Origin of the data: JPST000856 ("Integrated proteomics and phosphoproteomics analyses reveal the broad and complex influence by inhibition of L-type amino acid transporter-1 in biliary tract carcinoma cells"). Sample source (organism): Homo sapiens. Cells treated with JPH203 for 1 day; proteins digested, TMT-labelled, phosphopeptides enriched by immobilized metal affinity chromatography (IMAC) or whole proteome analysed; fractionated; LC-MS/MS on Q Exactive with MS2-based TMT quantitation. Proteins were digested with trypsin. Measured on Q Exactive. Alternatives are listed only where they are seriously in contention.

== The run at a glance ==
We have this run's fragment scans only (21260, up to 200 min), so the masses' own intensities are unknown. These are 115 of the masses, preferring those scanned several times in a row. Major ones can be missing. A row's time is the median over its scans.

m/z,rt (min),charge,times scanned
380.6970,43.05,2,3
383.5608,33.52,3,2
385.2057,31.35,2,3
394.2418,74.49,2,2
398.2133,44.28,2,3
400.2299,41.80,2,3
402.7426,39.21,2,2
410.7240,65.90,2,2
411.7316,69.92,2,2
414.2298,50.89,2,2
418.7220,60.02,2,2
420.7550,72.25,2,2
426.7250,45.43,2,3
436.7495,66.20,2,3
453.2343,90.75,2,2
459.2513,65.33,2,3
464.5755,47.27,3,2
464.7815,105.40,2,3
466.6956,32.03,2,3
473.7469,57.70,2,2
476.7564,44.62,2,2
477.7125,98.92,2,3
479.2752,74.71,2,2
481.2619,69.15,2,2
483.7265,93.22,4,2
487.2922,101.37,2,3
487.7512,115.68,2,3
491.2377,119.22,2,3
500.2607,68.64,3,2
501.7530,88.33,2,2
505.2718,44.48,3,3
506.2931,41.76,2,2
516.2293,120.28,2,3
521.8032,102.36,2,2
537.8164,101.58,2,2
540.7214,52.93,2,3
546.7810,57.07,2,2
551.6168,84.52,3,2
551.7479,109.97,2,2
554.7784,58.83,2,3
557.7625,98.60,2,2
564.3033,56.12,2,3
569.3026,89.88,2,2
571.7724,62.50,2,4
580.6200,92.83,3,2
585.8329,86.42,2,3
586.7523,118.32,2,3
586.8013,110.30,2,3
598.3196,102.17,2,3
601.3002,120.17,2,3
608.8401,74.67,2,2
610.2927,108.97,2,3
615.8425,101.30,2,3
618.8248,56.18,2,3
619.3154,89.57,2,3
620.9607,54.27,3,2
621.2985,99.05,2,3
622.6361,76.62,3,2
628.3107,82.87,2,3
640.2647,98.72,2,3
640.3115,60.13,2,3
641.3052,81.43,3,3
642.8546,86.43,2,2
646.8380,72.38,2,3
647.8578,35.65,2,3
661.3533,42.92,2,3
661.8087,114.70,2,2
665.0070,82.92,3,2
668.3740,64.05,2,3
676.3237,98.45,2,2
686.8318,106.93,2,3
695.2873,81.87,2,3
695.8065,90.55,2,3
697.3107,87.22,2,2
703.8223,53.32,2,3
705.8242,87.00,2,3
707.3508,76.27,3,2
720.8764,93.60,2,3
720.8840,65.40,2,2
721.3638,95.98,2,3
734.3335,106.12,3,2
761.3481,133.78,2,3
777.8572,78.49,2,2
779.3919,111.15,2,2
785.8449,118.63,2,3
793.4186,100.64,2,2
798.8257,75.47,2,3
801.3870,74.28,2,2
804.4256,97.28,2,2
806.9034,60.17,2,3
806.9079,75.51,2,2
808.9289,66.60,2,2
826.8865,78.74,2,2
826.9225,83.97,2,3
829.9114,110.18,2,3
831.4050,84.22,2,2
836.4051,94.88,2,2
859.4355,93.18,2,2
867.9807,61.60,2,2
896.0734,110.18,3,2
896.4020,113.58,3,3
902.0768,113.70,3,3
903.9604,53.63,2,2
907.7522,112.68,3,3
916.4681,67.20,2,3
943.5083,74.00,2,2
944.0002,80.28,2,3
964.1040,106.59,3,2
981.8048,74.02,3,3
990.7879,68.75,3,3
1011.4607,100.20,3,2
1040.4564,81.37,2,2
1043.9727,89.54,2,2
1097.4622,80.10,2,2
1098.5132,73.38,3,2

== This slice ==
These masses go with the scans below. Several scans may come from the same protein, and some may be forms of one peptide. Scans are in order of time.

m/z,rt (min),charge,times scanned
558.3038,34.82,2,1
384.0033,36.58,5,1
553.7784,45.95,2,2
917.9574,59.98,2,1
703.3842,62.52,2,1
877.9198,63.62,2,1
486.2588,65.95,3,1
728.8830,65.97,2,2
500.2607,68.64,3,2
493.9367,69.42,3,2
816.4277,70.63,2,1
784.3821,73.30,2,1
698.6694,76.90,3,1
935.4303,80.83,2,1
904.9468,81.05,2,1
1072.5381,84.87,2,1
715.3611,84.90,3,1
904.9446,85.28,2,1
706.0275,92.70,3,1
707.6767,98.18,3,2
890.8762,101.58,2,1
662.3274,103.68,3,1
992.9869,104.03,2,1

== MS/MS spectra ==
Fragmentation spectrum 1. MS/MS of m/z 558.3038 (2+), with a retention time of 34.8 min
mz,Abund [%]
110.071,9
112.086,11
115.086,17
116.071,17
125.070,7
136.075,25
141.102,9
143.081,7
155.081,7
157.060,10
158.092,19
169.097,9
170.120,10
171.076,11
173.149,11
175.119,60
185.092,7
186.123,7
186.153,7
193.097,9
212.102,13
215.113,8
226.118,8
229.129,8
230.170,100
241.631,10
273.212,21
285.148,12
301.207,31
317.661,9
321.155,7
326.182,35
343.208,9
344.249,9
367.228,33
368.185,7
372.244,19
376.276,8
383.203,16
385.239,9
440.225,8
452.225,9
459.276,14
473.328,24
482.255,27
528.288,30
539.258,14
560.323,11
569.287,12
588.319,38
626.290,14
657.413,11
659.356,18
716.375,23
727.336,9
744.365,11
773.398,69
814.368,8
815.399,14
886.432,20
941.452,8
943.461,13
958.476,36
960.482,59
Explained peaks: 175.12 [y1] | 343.21 [y3] | 229.13 [y5++] | 528.29 [y6] | 744.37 [y8] | 815.40 [y9] | 301.21 [b1] | 372.24 [b2] | 459.28 [b3] | 588.32 [b4] | 659.36 [b5] | 716.38 [b6] | 773.40 [b7] | 158.09 [y1-NH3] | 326.18 [y3-NH3] | 383.20 [y4-NH3] | 440.23 [y5-NH3] | 727.34 [y8-NH3] | 273.21 [a1] | 344.25 [a2] | 560.32 [a4] | 141.10 [internal-PA-CO] | 155.08 [internal-GP] | 169.10 [internal-PA] | 212.10 [internal-GGP] | 226.12 [internal-GPA] | 112.09 [immonium R-NH3] | 230.17 [whole tag]
Proposed sequence: [+229.1629]-AASEAGGPAR, almost certain
From: Insulin receptor substrate 1 (IRS1, P35568)

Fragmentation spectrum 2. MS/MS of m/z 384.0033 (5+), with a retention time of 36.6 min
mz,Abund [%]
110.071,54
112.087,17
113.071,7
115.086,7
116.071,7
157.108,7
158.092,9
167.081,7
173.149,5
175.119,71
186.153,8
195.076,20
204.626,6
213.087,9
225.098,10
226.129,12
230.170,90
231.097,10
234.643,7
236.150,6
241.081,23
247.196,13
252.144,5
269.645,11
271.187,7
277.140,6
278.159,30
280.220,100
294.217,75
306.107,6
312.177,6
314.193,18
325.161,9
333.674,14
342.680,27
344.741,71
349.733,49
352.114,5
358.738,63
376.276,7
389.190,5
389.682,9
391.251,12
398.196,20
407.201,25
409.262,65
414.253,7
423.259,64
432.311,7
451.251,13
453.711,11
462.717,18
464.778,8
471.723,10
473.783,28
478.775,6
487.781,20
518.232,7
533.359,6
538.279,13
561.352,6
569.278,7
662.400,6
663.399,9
Explained peaks: 175.12 [y1] | 234.64 [y3++] | 278.16 [y4++] | 342.68 [y5++] | 407.20 [y6++] | 471.72 [y7++] | 294.22 [b1++] | 358.74 [b2++] | 423.26 [b3++] | 487.78 [b4++] | 157.11 [y1-H2O] | 158.09 [y1-NH3] | 314.19 [y2-NH3] | 451.25 [y3-NH3] | 226.13 [y3-NH3++] | 538.28 [y4-NH3] | 269.65 [y4-NH3++] | 333.67 [y5-H2O++] | 398.20 [y6-H2O++] | 462.72 [y7-H2O++] | 349.73 [b2-H2O++] | 414.25 [b3-H2O++] | 478.78 [b4-H2O++] | 225.10 [internal-SH] | 110.07 [immonium H] | 112.09 [immonium R-NH3] | 230.17 [whole tag]
Proposed sequence: [+229.1629]-K[+229.1629]EEEEEESHRR, almost certain
From: Zinc finger protein 608 (ZNF608, Q9ULD9)

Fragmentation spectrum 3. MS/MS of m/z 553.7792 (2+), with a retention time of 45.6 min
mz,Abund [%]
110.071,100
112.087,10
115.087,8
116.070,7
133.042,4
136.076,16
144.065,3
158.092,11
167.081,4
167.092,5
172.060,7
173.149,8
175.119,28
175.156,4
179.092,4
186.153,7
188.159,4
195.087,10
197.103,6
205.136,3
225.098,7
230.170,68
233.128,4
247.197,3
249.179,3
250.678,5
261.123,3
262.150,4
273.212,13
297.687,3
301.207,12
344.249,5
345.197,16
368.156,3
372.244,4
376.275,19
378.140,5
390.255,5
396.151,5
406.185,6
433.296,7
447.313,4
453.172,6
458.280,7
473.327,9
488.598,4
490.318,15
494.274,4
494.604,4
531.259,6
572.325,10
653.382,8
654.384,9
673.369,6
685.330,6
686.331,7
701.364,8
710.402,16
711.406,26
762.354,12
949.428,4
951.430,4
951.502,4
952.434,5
Explained peaks: 175.12 [y1] | 406.19 [y3] | 762.35 [y6] | 345.20 [b1] | 458.28 [b2] | 572.33 [b3] | 701.36 [b4] | 158.09 [y1-NH3] | 673.37 [a4] | 112.09 [immonium R-NH3] | 133.04 [immonium C(cam)] | 230.17 [whole tag]
Proposed sequence: [+229.1629]-DLNEC[+57.0215]AR, more likely than not
From: Protein WWC2 (WWC2, Q6AWC2), if the peptide is right

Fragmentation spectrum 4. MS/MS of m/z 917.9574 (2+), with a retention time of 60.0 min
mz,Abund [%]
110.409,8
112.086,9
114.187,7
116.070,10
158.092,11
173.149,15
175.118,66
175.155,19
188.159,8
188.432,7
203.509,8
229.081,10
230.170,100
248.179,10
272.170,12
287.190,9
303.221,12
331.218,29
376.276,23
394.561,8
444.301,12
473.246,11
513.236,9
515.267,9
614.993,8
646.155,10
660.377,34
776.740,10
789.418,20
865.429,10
Explained peaks: -
Proposed sequence: no reliable match

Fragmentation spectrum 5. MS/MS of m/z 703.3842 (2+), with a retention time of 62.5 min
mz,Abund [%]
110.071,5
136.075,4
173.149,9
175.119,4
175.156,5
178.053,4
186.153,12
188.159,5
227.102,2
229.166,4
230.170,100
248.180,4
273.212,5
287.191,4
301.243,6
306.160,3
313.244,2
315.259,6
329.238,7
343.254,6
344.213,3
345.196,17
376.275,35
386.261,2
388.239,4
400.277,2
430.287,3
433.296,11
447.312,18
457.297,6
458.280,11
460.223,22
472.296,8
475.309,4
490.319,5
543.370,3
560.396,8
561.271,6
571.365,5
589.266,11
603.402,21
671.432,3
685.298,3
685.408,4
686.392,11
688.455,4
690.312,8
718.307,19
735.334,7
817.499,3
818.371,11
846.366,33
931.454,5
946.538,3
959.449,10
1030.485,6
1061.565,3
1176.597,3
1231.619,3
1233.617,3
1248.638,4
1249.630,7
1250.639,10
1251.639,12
Explained peaks: 376.28 [y1] | 447.31 [y2] | 560.40 [y3] | 688.46 [y4] | 817.50 [y5] | 946.54 [y6] | 1061.57 [y7] | 345.20 [b1] | 460.22 [b2] | 589.27 [b3] | 718.31 [b4] | 846.37 [b5] | 959.45 [b6] | 1030.49 [b7] | 430.29 [y2-NH3] | 543.37 [y3-NH3] | 671.43 [y4-NH3] | 561.27 [a3] | 690.31 [a4] | 818.37 [a5] | 931.45 [a6] | 230.17 [whole tag]
Proposed sequence: [+229.1629]-DDEEQIAK[+229.1629], almost certain
From: ESF1 homolog (ESF1, Q9H501)

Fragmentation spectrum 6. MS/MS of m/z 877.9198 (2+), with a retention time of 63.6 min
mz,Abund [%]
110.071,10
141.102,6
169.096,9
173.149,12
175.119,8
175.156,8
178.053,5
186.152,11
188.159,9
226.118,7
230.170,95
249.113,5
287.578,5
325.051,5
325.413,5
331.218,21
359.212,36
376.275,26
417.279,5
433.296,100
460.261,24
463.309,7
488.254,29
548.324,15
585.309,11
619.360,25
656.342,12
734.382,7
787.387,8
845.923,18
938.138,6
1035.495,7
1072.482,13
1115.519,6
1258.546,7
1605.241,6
Explained peaks: 376.28 [y1] | 433.30 [y2] | 548.32 [y3] | 619.36 [y4] | 734.38 [y5] | 359.21 [b1] | 488.25 [b2] | 585.31 [b3] | 656.34 [b4] | 787.39 [b5] | 1035.50 [y8-CH4SO] | 1072.48 [b8-CH4SO] | 1258.55 [b10-CH4SO] | 331.22 [a1] | 460.26 [a2] | 845.92 [p-CH4SO++] | 141.10 [internal-PA-CO] | 169.10 [internal-PA] | 230.17 [whole tag]
Proposed sequence: [+229.1629]-EEPAMSM[+15.9949]DAN[+0.9840]GK[+229.1629], highly likely; else [+229.1629]-EEPAM[+15.9949]SMDAN[+0.9840]GK[+229.1629], less likely
From: Coatomer subunit beta' (COPB2, P35606)

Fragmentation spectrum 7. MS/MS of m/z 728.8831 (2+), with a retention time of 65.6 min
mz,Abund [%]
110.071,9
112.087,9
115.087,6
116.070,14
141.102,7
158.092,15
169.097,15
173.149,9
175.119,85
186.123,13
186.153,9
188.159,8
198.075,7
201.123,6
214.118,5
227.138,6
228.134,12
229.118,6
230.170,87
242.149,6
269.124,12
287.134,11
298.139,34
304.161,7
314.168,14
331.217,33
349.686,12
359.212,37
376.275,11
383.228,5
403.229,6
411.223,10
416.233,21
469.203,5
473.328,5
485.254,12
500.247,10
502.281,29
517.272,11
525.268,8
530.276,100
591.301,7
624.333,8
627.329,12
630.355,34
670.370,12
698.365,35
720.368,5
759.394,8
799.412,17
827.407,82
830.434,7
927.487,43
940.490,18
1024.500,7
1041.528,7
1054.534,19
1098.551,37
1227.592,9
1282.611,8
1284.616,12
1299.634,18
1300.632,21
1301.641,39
Explained peaks: 175.12 [y1] | 304.16 [y2] | 403.23 [y3] | 517.27 [y4] | 630.36 [y5] | 759.39 [y6] | 830.43 [y7] | 927.49 [y8] | 1041.53 [y9] | 1098.55 [y10] | 359.21 [b1] | 416.23 [b2] | 530.28 [b3] | 627.33 [b4] | 698.37 [b5] | 827.41 [b6] | 940.49 [b7] | 1054.53 [b8] | 158.09 [y1-NH3] | 287.13 [y2-NH3] | 500.25 [y4-NH3] | 1024.50 [y9-NH3] | 331.22 [a1] | 502.28 [a3] | 670.37 [a5] | 799.41 [a6] | 720.37 [p-NH3++] | 141.10 [internal-PA-CO] | 169.10 [internal-PA] | 186.12 [internal-NV-CO] | 201.12 [internal-VE-CO] | 214.12 [internal-NV] | 228.13 [internal-IN] | 229.12 [internal-VE] | 269.12 [internal-GNP] | 298.14 [internal-PAE] | 314.17 [internal-AEI] | 411.22 [internal-PAEI] | 525.27 [internal-PAEIN] | 624.33 [internal-PAEINV] | 112.09 [immonium R-NH3] | 230.17 [whole tag]
Proposed sequence: [+229.1629]-EGNPAEINVER, almost certain
From: Serrate RNA effector molecule homolog (SRRT, Q9BXP5)

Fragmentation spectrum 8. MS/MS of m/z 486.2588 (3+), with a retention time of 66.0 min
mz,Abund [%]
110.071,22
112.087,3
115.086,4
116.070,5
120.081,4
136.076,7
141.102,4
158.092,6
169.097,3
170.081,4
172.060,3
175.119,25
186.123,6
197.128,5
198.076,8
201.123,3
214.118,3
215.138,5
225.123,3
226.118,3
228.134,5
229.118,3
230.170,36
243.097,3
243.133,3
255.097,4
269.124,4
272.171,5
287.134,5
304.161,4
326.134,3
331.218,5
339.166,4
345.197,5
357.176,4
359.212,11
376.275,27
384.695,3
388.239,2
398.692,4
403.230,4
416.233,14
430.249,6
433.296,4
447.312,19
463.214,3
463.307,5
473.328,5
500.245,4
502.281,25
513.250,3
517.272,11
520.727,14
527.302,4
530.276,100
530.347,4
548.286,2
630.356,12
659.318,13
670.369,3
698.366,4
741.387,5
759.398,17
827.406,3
Same neutral mass as scan 7, at another charge and at about the same time. Recurring here: that scan's b5, b6, y1, y2, y3, y4, y5 and y6.
Explained peaks: 175.12 [y1] | 304.16 [y2] | 403.23 [y3] | 517.27 [y4] | 630.36 [y5] | 759.40 [y6] | 359.21 [b1] | 416.23 [b2] | 530.28 [b3] | 698.37 [b5] | 827.41 [b6] | 158.09 [y1-NH3] | 287.13 [y2-NH3] | 500.25 [y4-NH3] | 741.39 [y6-H2O] | 513.25 [b3-NH3] | 331.22 [a1] | 388.24 [a2] | 502.28 [a3] | 670.37 [a5] | 141.10 [internal-PA-CO] | 169.10 [internal-PA] | 186.12 [internal-NV-CO] | 201.12 [internal-VE-CO] | 214.12 [internal-NV] | 215.14 [internal-EI-CO] | 225.12 [internal-EI-H2O] | 228.13 [internal-IN] | 229.12 [internal-VE] | 243.13 [internal-EI] | 269.12 [internal-GNP] | 339.17 [internal-EIN-H2O] | 357.18 [internal-EIN] | 112.09 [immonium R-NH3] | 230.17 [whole tag]
Proposed sequence: [+229.1629]-EGNPAEINVER, almost certain
From: Serrate RNA effector molecule homolog (SRRT, Q9BXP5)

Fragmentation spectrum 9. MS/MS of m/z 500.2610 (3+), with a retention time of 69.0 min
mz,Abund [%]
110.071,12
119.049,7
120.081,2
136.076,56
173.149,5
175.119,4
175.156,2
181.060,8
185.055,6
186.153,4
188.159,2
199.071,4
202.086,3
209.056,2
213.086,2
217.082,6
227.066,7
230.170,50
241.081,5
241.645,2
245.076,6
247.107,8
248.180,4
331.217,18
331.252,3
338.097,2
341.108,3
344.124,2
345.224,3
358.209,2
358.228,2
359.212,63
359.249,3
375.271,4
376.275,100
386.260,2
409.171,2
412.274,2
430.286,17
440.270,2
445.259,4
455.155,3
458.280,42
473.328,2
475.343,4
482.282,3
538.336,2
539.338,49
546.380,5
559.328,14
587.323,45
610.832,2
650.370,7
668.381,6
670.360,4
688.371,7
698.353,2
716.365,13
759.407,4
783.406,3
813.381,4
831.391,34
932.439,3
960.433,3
Explained peaks: 376.28 [y1] | 539.34 [y2] | 668.38 [y3] | 783.41 [y4] | 359.21 [b1] | 458.28 [b2] | 587.32 [b3] | 716.37 [b4] | 831.39 [b5] | 960.43 [b6] | 359.25 [y1-NH3] | 650.37 [y3-H2O] | 440.27 [b2-H2O] | 698.35 [b4-H2O] | 813.38 [b5-H2O] | 331.22 [a1] | 430.29 [a2] | 559.33 [a3] | 688.37 [a4] | 932.44 [a6] | 217.08 [internal-ED-CO] | 227.07 [internal-ED-H2O] | 245.08 [internal-ED] | 136.08 [immonium Y] | 230.17 [whole tag]
Proposed sequence: [+229.1629]-EVEEDEYK[+229.1629], almost certain
From: Endoplasmin (HSP90B1, P14625)

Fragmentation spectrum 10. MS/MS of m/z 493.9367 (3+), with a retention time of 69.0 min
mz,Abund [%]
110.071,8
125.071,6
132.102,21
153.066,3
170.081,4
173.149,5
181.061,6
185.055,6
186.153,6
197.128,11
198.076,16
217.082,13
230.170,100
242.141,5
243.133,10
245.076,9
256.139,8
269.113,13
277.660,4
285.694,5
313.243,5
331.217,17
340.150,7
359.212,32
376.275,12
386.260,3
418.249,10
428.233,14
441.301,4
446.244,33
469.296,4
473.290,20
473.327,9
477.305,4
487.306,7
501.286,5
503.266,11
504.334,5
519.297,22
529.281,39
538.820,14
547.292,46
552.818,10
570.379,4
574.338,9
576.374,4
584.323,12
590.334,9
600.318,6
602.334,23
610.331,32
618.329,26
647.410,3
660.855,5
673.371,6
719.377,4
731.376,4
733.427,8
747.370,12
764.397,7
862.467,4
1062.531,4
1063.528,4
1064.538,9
Explained peaks: 132.10 [y1] | 733.43 [y4] | 862.47 [y5] | 359.21 [b1] | 446.24 [b2] | 547.29 [b3] | 618.33 [b4] | 747.37 [b5] | 552.82 [b6++] | 610.33 [b7++] | 243.13 [y2-H2O] | 428.23 [b2-H2O] | 529.28 [b3-H2O] | 600.32 [b4-H2O] | 331.22 [a1] | 418.25 [a2] | 519.30 [a3] | 590.33 [a4] | 719.38 [a5] | 217.08 [internal-DE-CO] | 245.08 [internal-DE] | 469.30 [internal-EK[+229.1629]-H2O] | 473.29 [internal-K[+229.1629]D] | 487.31 [internal-EK[+229.1629]] | 584.32 [internal-EK[+229.1629]D-H2O] | 602.33 [internal-EK[+229.1629]D] | 673.37 [internal-AEK[+229.1629]D] | 731.38 [internal-EK[+229.1629]DE] | 230.17 [whole tag]
Proposed sequence: [+229.1629]-ESTAEK[+229.1629]DEL, almost certain
From: Endoplasmin (HSP90B1, P14625) (or a close relative)

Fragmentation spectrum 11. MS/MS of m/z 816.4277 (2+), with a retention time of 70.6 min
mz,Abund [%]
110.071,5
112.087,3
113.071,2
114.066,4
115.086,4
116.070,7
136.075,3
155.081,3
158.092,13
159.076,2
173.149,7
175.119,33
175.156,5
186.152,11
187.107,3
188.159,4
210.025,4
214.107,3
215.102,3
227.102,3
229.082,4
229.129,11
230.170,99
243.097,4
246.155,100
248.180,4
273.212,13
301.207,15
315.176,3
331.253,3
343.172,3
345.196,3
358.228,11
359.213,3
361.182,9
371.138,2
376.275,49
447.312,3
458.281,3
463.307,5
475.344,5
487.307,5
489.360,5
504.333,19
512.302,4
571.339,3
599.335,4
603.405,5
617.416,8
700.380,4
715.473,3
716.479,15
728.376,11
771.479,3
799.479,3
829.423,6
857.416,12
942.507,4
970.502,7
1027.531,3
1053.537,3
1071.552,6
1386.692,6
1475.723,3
Explained peaks: 175.12 [y1] | 246.16 [y2] | 361.18 [y3] | 301.21 [b1] | 358.23 [b2] | 512.30 [b4] | 599.34 [b5] | 728.38 [b6] | 857.42 [b7] | 970.50 [b8] | 1071.55 [b9] | 1386.69 [b12] | 158.09 [y1-NH3] | 229.13 [y2-NH3] | 343.17 [y3-H2O] | 1053.54 [b9-H2O] | 273.21 [a1] | 571.34 [a5] | 700.38 [a6] | 829.42 [a7] | 942.51 [a8] | 155.08 [internal-GP] | 112.09 [immonium R-NH3] | 230.17 [whole tag]
Proposed sequence: [+229.1629]-AGPGSEELTVTN[+0.9840]AR, almost certain
From: Kinesin-like protein KIFC1 (KIFC1, Q9BW19)

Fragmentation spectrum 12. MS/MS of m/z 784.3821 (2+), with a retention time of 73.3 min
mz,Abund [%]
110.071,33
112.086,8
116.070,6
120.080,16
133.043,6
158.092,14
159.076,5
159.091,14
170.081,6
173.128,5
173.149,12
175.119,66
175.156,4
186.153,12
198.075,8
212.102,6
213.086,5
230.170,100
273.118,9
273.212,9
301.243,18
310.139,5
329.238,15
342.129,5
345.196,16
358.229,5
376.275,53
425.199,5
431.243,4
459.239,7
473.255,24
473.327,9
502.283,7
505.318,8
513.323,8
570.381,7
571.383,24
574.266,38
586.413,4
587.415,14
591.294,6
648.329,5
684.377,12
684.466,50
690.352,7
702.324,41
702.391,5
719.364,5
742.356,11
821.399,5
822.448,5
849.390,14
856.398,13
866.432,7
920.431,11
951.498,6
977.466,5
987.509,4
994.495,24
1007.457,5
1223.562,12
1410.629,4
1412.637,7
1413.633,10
Explained peaks: 175.12 [y1] | 648.33 [y6] | 719.36 [y7] | 866.43 [y8] | 994.50 [y9] | 1223.56 [y11] | 345.20 [b1] | 459.24 [b2] | 574.27 [b3] | 702.32 [b4] | 849.39 [b5] | 920.43 [b6] | 1007.46 [b7] | 158.09 [y1-NH3] | 273.12 [y2-NH3] | 977.47 [y9-NH3] | 431.24 [a2] | 821.40 [a5] | 112.09 [immonium R-NH3] | 120.08 [immonium F] | 230.17 [whole tag]
Proposed sequence: [+229.1629]-DNN[+0.9840]QFASASLDR, almost certain
From: Coatomer subunit beta' (COPB2, P35606)

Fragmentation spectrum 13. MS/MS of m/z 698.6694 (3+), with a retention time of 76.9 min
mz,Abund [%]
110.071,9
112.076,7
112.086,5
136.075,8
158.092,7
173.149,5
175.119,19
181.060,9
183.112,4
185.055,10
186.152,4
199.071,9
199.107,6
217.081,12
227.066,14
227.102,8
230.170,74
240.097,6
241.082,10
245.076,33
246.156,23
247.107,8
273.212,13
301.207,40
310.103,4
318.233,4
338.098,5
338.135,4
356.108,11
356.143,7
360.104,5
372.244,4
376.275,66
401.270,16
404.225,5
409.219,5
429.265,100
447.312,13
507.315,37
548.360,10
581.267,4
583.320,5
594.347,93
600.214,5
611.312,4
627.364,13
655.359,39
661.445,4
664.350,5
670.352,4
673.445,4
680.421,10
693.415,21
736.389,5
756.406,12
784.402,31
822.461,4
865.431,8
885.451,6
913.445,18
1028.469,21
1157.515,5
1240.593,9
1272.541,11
Explained peaks: 376.28 [y1] | 507.32 [y2] | 594.35 [y3] | 693.42 [y4] | 822.46 [y5] | 301.21 [b1] | 429.27 [b2] | 655.36 [b4] | 784.40 [b5] | 913.45 [b6] | 1028.47 [b7] | 1157.52 [b8] | 1272.54 [b9] | 273.21 [a1] | 401.27 [a2] | 627.36 [a4] | 756.41 [a5] | 885.45 [a6] | 199.11 [internal-PE-CO] | 217.08 [internal-ED-CO] | 227.07 [internal-ED-H2O] | 227.10 [internal-PE] | 245.08 [internal-ED] | 338.14 [internal-PEE-H2O] | 356.14 [internal-PEE] | 360.10 [internal-DED] | 600.21 [internal-PEEED] | 230.17 [whole tag]
Proposed sequence: [+229.1629]-AQPEEEDEDEVSMK[+229.1629], almost certain
From: FK506-binding protein 15 (FKBP15, Q5T1M5)

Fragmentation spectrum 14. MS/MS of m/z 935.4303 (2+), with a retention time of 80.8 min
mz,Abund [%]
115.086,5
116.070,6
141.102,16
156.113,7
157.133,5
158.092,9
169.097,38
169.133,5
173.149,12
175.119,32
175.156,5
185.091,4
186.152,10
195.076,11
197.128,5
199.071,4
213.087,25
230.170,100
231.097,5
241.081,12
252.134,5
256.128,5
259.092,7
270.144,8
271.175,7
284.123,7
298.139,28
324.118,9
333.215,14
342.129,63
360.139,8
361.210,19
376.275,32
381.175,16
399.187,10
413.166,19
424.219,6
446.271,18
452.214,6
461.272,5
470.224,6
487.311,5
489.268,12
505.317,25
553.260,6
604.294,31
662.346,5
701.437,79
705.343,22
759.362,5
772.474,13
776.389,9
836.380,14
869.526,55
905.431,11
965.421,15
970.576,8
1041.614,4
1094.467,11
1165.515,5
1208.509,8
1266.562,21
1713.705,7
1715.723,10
Explained peaks: 175.12 [y1] | 446.27 [y4] | 662.35 [y6] | 776.39 [y7] | 905.43 [y8] | 1165.52 [y10] | 1266.56 [y11] | 361.21 [b1] | 489.27 [b2] | 604.29 [b3] | 705.34 [b4] | 836.38 [b5] | 965.42 [b6] | 1094.47 [b7] | 1208.51 [b8] | 158.09 [y1-NH3] | 271.18 [y2-NH3] | 759.36 [y7-NH3] | 333.22 [a1] | 461.27 [a2] | 230.17 [whole tag]
Proposed sequence: [+229.1629]-MQDTMEENSESALR, almost certain
From: Tyrosine-protein phosphatase non-receptor type 2 (PTPN2, P17706)

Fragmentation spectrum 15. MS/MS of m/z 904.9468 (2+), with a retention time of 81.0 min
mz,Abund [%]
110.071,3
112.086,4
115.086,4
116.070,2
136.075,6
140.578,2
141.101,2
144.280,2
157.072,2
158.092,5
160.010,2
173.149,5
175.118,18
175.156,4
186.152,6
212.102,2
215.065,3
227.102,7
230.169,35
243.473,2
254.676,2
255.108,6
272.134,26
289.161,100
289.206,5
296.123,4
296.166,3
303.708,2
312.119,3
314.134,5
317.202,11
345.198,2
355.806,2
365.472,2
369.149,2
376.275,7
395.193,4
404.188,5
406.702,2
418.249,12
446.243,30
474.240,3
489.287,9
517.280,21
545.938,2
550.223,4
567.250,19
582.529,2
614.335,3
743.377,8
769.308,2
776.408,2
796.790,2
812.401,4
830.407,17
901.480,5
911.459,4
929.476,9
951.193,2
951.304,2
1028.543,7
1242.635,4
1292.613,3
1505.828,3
Explained peaks: 175.12 [y1] | 289.16 [y2] | 404.19 [y3] | 567.25 [y4] | 1292.61 [y11] | 317.20 [b1] | 446.24 [b2] | 517.28 [b3] | 614.34 [b4] | 743.38 [b5] | 830.41 [b6] | 929.48 [b7] | 1028.54 [b8] | 1242.64 [b10] | 158.09 [y1-NH3] | 272.13 [y2-NH3] | 550.22 [y4-NH3] | 812.40 [b6-H2O] | 911.46 [b7-H2O] | 289.21 [a1] | 418.25 [a2] | 489.29 [a3] | 901.48 [a7] | 227.10 [internal-PE] | 296.12 [internal-PES-H2O] | 314.13 [internal-PES] | 112.09 [immonium R-NH3] | 136.08 [immonium Y] | 230.17 [whole tag]
Proposed sequence: [+229.1629]-SEAPESVVVDYN[+0.9840]NR, almost certain
From: Zinc finger and BTB domain-containing protein 10 (ZBTB10, Q96DT7)

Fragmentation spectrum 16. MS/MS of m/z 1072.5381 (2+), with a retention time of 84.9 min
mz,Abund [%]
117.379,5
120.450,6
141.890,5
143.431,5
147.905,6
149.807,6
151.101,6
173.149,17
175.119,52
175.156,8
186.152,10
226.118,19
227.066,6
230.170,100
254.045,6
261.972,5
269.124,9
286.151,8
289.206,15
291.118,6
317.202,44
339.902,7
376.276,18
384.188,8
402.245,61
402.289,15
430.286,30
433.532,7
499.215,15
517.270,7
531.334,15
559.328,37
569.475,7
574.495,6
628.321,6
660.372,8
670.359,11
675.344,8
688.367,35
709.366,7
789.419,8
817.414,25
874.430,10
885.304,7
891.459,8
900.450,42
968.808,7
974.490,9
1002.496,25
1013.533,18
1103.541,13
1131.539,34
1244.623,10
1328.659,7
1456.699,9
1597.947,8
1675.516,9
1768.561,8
Explained peaks: 175.12 [y1] | 402.25 [y3] | 517.27 [y4] | 675.34 [y6] | 900.45 [y8] | 1013.53 [y9] | 1456.70 [y13] | 317.20 [b1] | 430.29 [b2] | 559.33 [b3] | 688.37 [b4] | 817.41 [b5] | 874.43 [b6] | 1002.50 [b7] | 1131.54 [b8] | 1244.62 [b9] | 286.15 [y2-NH3] | 670.36 [b4-H2O] | 289.21 [a1] | 402.29 [a2] | 531.33 [a3] | 660.37 [a4] | 789.42 [a5] | 974.49 [a7] | 1103.54 [a8] | 226.12 [internal-PQ] | 384.19 [internal-PQSA] | 499.22 [internal-PQSAD] | 230.17 [whole tag]
Proposed sequence: [+229.1629]-SLEEEGQELPQSADVQR, almost certain
From: Nestin (NES, P48681)

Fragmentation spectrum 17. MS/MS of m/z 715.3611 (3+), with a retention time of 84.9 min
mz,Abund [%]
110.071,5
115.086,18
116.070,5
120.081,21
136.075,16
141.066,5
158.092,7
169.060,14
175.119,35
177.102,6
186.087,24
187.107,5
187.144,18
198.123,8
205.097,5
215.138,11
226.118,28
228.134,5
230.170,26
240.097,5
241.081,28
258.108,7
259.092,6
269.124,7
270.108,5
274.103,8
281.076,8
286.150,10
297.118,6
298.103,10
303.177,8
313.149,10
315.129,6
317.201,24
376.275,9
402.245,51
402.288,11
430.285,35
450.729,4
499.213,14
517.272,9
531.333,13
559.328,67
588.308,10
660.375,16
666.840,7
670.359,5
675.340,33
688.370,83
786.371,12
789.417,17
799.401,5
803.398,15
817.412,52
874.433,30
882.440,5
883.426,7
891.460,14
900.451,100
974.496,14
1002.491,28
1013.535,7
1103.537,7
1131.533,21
Same neutral mass as scan 16, at another charge and at about the same time. The peaks in common include that scan's b7, b8, y1, y3, y4, y6, y8 and y9.
Explained peaks: 175.12 [y1] | 303.18 [y2] | 402.25 [y3] | 517.27 [y4] | 588.31 [y5] | 675.34 [y6] | 803.40 [y7] | 900.45 [y8] | 450.73 [y8++] | 1013.54 [y9] | 317.20 [b1] | 430.29 [b2] | 559.33 [b3] | 688.37 [b4] | 817.41 [b5] | 874.43 [b6] | 1002.49 [b7] | 1131.53 [b8] | 158.09 [y1-NH3] | 286.15 [y2-NH3] | 786.37 [y7-NH3] | 882.44 [y8-H2O] | 883.43 [y8-NH3] | 670.36 [b4-H2O] | 799.40 [b5-H2O] | 402.29 [a2] | 531.33 [a3] | 660.38 [a4] | 789.42 [a5] | 974.50 [a7] | 1103.54 [a8] | 186.09 [internal-GQ] | 198.12 [internal-PQ-CO] | 226.12 [internal-PQ] | 228.13 [internal-VQ] | 240.10 [internal-QE-H2O] | 241.08 [internal-EE-H2O] | 258.11 [internal-QE] | 259.09 [internal-EE] | 274.10 [internal-SAD] | 297.12 [internal-EGQ-H2O] | 313.15 [internal-PQS] | 315.13 [internal-EGQ] | 499.21 [internal-PQSAD] | 230.17 [whole tag]
Proposed sequence: [+229.1629]-SLEEEGQELPQSADVQR, almost certain
From: Nestin (NES, P48681)

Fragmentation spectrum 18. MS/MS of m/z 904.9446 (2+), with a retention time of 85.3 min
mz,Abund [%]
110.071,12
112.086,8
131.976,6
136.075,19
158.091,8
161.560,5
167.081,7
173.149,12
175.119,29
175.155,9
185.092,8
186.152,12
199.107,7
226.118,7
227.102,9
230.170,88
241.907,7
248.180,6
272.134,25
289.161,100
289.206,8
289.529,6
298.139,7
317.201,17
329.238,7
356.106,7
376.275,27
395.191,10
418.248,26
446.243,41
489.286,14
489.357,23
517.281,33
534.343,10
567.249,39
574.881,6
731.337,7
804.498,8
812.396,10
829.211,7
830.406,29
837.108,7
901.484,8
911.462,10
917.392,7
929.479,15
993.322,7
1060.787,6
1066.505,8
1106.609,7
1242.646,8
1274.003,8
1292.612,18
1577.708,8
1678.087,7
Same precursor as scan 15, but 4 min later. Recurring here: that scan's b3, b6, b7, b10, y1, y2, y4 and y11.
Explained peaks: 175.12 [y1] | 289.16 [y2] | 567.25 [y4] | 1066.51 [y9] | 1292.61 [y11] | 317.20 [b1] | 446.24 [b2] | 517.28 [b3] | 830.41 [b6] | 929.48 [b7] | 1242.65 [b10] | 158.09 [y1-NH3] | 272.13 [y2-NH3] | 812.40 [b6-H2O] | 911.46 [b7-H2O] | 289.21 [a1] | 418.25 [a2] | 489.29 [a3] | 901.48 [a7] | 199.11 [internal-PE-CO] | 227.10 [internal-PE] | 298.14 [internal-EAP] | 112.09 [immonium R-NH3] | 136.08 [immonium Y] | 230.17 [whole tag]
Proposed sequence: [+229.1629]-SEAPESVVVDYN[+0.9840]NR, almost certain
From: Zinc finger and BTB domain-containing protein 10 (ZBTB10, Q96DT7)

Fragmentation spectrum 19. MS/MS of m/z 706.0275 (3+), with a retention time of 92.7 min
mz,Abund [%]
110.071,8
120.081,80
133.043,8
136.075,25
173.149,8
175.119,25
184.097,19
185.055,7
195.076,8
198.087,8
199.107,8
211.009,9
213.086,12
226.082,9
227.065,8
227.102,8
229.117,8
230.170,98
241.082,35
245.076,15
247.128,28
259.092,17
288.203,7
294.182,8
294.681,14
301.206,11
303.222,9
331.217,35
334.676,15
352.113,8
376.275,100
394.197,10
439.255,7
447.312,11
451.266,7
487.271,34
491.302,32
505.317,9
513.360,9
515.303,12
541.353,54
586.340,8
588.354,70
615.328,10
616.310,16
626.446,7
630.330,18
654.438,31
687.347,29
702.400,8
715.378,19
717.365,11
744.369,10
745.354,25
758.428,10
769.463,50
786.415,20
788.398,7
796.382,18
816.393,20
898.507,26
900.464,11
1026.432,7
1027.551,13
Explained peaks: 376.28 [y1] | 491.30 [y2] | 588.35 [y3] | 294.68 [y3++] | 702.40 [y4] | 331.22 [b1] | 541.35 [b3] | 654.44 [b4] | 769.46 [b5] | 898.51 [b6] | 1027.55 [b7] | 303.22 [a1] | 513.36 [a3] | 626.45 [a4] | 439.26 [internal-PLLD] | 230.17 [whole tag]
Proposed sequence: [+229.1629]-TPLLDEEEEENPDK[+229.1629], almost certain
From: Plasma membrane calcium-transporting ATPase 4 (ATP2B4, P23634)

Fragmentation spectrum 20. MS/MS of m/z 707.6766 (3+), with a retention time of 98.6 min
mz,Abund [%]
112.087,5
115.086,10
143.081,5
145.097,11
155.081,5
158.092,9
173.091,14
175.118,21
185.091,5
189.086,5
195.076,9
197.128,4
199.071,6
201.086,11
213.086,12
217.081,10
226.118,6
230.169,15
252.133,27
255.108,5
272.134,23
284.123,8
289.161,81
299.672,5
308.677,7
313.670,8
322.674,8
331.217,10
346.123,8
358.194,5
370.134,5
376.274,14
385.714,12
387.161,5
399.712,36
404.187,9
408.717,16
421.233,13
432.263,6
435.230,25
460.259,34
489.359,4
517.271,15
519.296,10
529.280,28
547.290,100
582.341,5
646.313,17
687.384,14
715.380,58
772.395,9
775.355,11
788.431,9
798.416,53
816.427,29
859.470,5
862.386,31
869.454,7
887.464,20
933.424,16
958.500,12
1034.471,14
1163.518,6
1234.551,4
Explained peaks: 175.12 [y1] | 289.16 [y2] | 404.19 [y3] | 517.27 [y4] | 646.31 [y5] | 775.36 [y6] | 862.39 [y7] | 933.42 [y8] | 1034.47 [y9] | 1163.52 [y10] | 1234.55 [y11] | 331.22 [b1] | 460.26 [b2] | 547.29 [b3] | 715.38 [b5] | 816.43 [b6] | 887.46 [b7] | 958.50 [b8] | 158.09 [y1-NH3] | 272.13 [y2-NH3] | 387.16 [y3-NH3] | 529.28 [b3-H2O] | 798.42 [b6-H2O] | 869.45 [b7-H2O] | 432.26 [a2] | 519.30 [a3] | 687.38 [a5] | 788.43 [a6] | 859.47 [a7] | 115.09 [internal-AA-CO] | 143.08 [internal-AA] | 145.10 [internal-AT-CO] | 155.08 [internal-AT-H2O] | 173.09 [internal-AT] | 185.09 [internal-SP] | 189.09 [internal-ES-CO] | 199.07 [internal-ES-H2O] | 201.09 [internal-AE] | 217.08 [internal-ES] | 346.12 [internal-SEE] | 112.09 [immonium R-NH3] | 230.17 [whole tag]
Proposed sequence: [+229.1629]-TESPATAAETASEELDNR, almost certain
From: Structural maintenance of chromosomes protein 4 (SMC4, Q9NTJ3)

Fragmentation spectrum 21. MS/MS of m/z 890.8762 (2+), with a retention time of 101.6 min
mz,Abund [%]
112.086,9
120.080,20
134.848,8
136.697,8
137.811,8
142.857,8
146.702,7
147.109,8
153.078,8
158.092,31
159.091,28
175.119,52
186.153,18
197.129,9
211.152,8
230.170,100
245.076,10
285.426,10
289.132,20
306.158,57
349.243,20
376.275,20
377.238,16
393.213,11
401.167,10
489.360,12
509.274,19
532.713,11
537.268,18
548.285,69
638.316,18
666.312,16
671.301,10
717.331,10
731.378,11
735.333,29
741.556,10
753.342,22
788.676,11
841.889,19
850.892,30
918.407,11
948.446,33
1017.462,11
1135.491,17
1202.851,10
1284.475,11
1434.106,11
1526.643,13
Explained peaks: 175.12 [y1] | 306.16 [y2] | 548.29 [y4] | 948.45 [y8] | 377.24 [b1] | 537.27 [b2] | 666.31 [b3] | 158.09 [y1-NH3] | 289.13 [y2-NH3] | 1017.46 [y9-H3PO4] | 735.33 [b4-H3PO4] | 1135.49 [b8-H3PO4] | 349.24 [a1] | 509.27 [a2] | 638.32 [a3] | 841.89 [p-H3PO4++] | 401.17 [internal-PTSD] | 112.09 [immonium R-NH3] | 120.08 [immonium F] | 230.17 [whole tag]
Proposed sequence: [+229.1629]-FC[+57.0215]ES[+79.9663]PTSDLEMR, more likely than not; else [+229.1629]-FC[+57.0215]ESPT[+79.9663]SDLEMR, less likely; else [+229.1629]-FC[+57.0215]ESPTS[+79.9663]DLEMR, less likely
From: Zinc finger protein 608 (ZNF608, Q9ULD9)

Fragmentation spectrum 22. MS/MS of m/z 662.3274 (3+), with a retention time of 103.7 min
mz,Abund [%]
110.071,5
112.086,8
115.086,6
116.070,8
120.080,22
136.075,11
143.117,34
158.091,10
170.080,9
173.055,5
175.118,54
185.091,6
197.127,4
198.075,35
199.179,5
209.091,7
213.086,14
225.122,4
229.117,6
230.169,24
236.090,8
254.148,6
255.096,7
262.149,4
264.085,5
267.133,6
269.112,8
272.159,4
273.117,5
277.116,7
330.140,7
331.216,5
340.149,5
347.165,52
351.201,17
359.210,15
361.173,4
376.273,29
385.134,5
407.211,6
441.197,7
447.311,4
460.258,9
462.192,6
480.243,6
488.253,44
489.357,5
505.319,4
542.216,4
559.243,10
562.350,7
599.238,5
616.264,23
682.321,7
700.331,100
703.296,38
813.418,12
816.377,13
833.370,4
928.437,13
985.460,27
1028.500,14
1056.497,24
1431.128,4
Explained peaks: 175.12 [y1] | 347.17 [y3] | 462.19 [y4] | 559.24 [y5] | 616.26 [y6] | 703.30 [y7] | 816.38 [y8] | 359.21 [b1] | 488.25 [b2] | 700.33 [b4] | 813.42 [b5] | 928.44 [b6] | 985.46 [b7] | 1056.50 [b8] | 158.09 [y1-NH3] | 273.12 [y2-NH3] | 330.14 [y3-NH3] | 542.22 [y5-NH3] | 599.24 [y6-NH3] | 682.32 [b4-H2O] | 331.22 [a1] | 460.26 [a2] | 1028.50 [a8] | 173.06 [internal-DG] | 185.09 [internal-PD-CO] | 213.09 [internal-PD] | 229.12 [internal-DL] | 385.13 [internal-PDGD] | 441.20 [internal-PDLD] | 112.09 [immonium R-NH3] | 230.17 [whole tag]
Proposed sequence: [+229.1629]-EEPDLDGALLSGPDGDR, almost certain
From: Zinc finger and BTB domain-containing protein 10 (ZBTB10, Q96DT7)

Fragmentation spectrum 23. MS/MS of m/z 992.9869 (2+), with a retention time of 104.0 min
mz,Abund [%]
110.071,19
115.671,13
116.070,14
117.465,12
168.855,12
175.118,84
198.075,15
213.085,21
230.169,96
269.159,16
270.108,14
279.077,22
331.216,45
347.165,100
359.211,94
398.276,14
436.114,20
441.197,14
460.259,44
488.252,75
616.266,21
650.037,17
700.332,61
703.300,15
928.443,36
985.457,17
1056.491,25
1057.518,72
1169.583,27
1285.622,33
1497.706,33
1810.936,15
The same neutral mass as scan 22, at another charge and at about the same time. Recurring here: scan 22's b4, b6, b7, b8, y1, y3, y6 and y7.
Explained peaks: 175.12 [y1] | 347.17 [y3] | 616.27 [y6] | 703.30 [y7] | 1057.52 [y11] | 1285.62 [y13] | 1497.71 [y15] | 359.21 [b1] | 488.25 [b2] | 700.33 [b4] | 928.44 [b6] | 985.46 [b7] | 1056.49 [b8] | 1169.58 [b9] | 331.22 [a1] | 460.26 [a2] | 213.09 [internal-PD] | 270.11 [internal-GPD] | 441.20 [internal-PDLD] | 230.17 [whole tag]
Proposed sequence: [+229.1629]-EEPDLDGALLSGPDGDR, almost certain
From: Zinc finger and BTB domain-containing protein 10 (ZBTB10, Q96DT7)

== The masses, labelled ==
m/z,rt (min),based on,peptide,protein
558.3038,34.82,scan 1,[+229.1629]-AASEAGGPAR,IRS1
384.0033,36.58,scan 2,[+229.1629]-K[+229.1629]EEEEEESHRR,ZNF608
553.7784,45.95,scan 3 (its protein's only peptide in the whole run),[+229.1629]-DLNEC[+57.0215]AR (uncertain),"WWC2, if the peptide is right (rests on one peptide)"
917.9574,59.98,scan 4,unlabelled,-
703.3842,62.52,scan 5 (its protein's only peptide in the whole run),[+229.1629]-DDEEQIAK[+229.1629],ESF1 (rests on one peptide)
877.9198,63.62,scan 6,[+229.1629]-EEPAMSM[+15.9949]DAN[+0.9840]GK[+229.1629] (site uncertain),COPB2
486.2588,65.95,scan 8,[+229.1629]-EGNPAEINVER,SRRT
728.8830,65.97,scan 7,[+229.1629]-EGNPAEINVER,SRRT
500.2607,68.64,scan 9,[+229.1629]-EVEEDEYK[+229.1629],HSP90B1
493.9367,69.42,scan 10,[+229.1629]-ESTAEK[+229.1629]DEL,HSP90B1 (or a close relative)
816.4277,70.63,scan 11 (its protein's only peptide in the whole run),[+229.1629]-AGPGSEELTVTN[+0.9840]AR,KIFC1 (rests on one peptide)
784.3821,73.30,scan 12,[+229.1629]-DNN[+0.9840]QFASASLDR,COPB2
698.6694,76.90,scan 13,[+229.1629]-AQPEEEDEDEVSMK[+229.1629],FKBP15
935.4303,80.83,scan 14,[+229.1629]-MQDTMEENSESALR,PTPN2
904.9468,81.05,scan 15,[+229.1629]-SEAPESVVVDYN[+0.9840]NR,ZBTB10
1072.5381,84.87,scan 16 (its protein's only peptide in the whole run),[+229.1629]-SLEEEGQELPQSADVQR,NES (rests on one peptide)
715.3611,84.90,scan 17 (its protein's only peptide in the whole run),[+229.1629]-SLEEEGQELPQSADVQR,NES (rests on one peptide)
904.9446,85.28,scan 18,[+229.1629]-SEAPESVVVDYN[+0.9840]NR,ZBTB10
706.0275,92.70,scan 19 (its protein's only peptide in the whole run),[+229.1629]-TPLLDEEEEENPDK[+229.1629],ATP2B4 (rests on one peptide)
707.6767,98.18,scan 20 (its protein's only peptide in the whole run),[+229.1629]-TESPATAAETASEELDNR,SMC4 (rests on one peptide)
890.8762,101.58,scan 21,[+229.1629]-FC[+57.0215]ES[+79.9663]PTSDLEMR (site uncertain),ZNF608
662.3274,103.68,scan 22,[+229.1629]-EEPDLDGALLSGPDGDR,ZBTB10
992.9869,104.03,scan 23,[+229.1629]-EEPDLDGALLSGPDGDR,ZBTB10

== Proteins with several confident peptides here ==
- Scans 2 and 21: 2 peptides of Zinc finger protein 608 (ZNF608, Q9ULD9). These scans cover residues 284-294 and 418-429 of its 1512 residues.
- Scans 6 and 12: 2 peptides of Coatomer subunit beta' (COPB2, P35606). These scans cover residues 154-165 and 302-313 of its 906 residues.
- Scans 9 and 10: 2 peptides of Endoplasmin (HSP90B1, P14625). These scans cover residues 349-356 and 795-803 of its 803 residues. 1 of the peptides could also come from a close relative.
- Scans 15, 18, 22 and 23: 2 peptides of Zinc finger and BTB domain-containing protein 10 (ZBTB10, Q96DT7). These scans cover residues 469-482 and 618-634 of its 871 residues.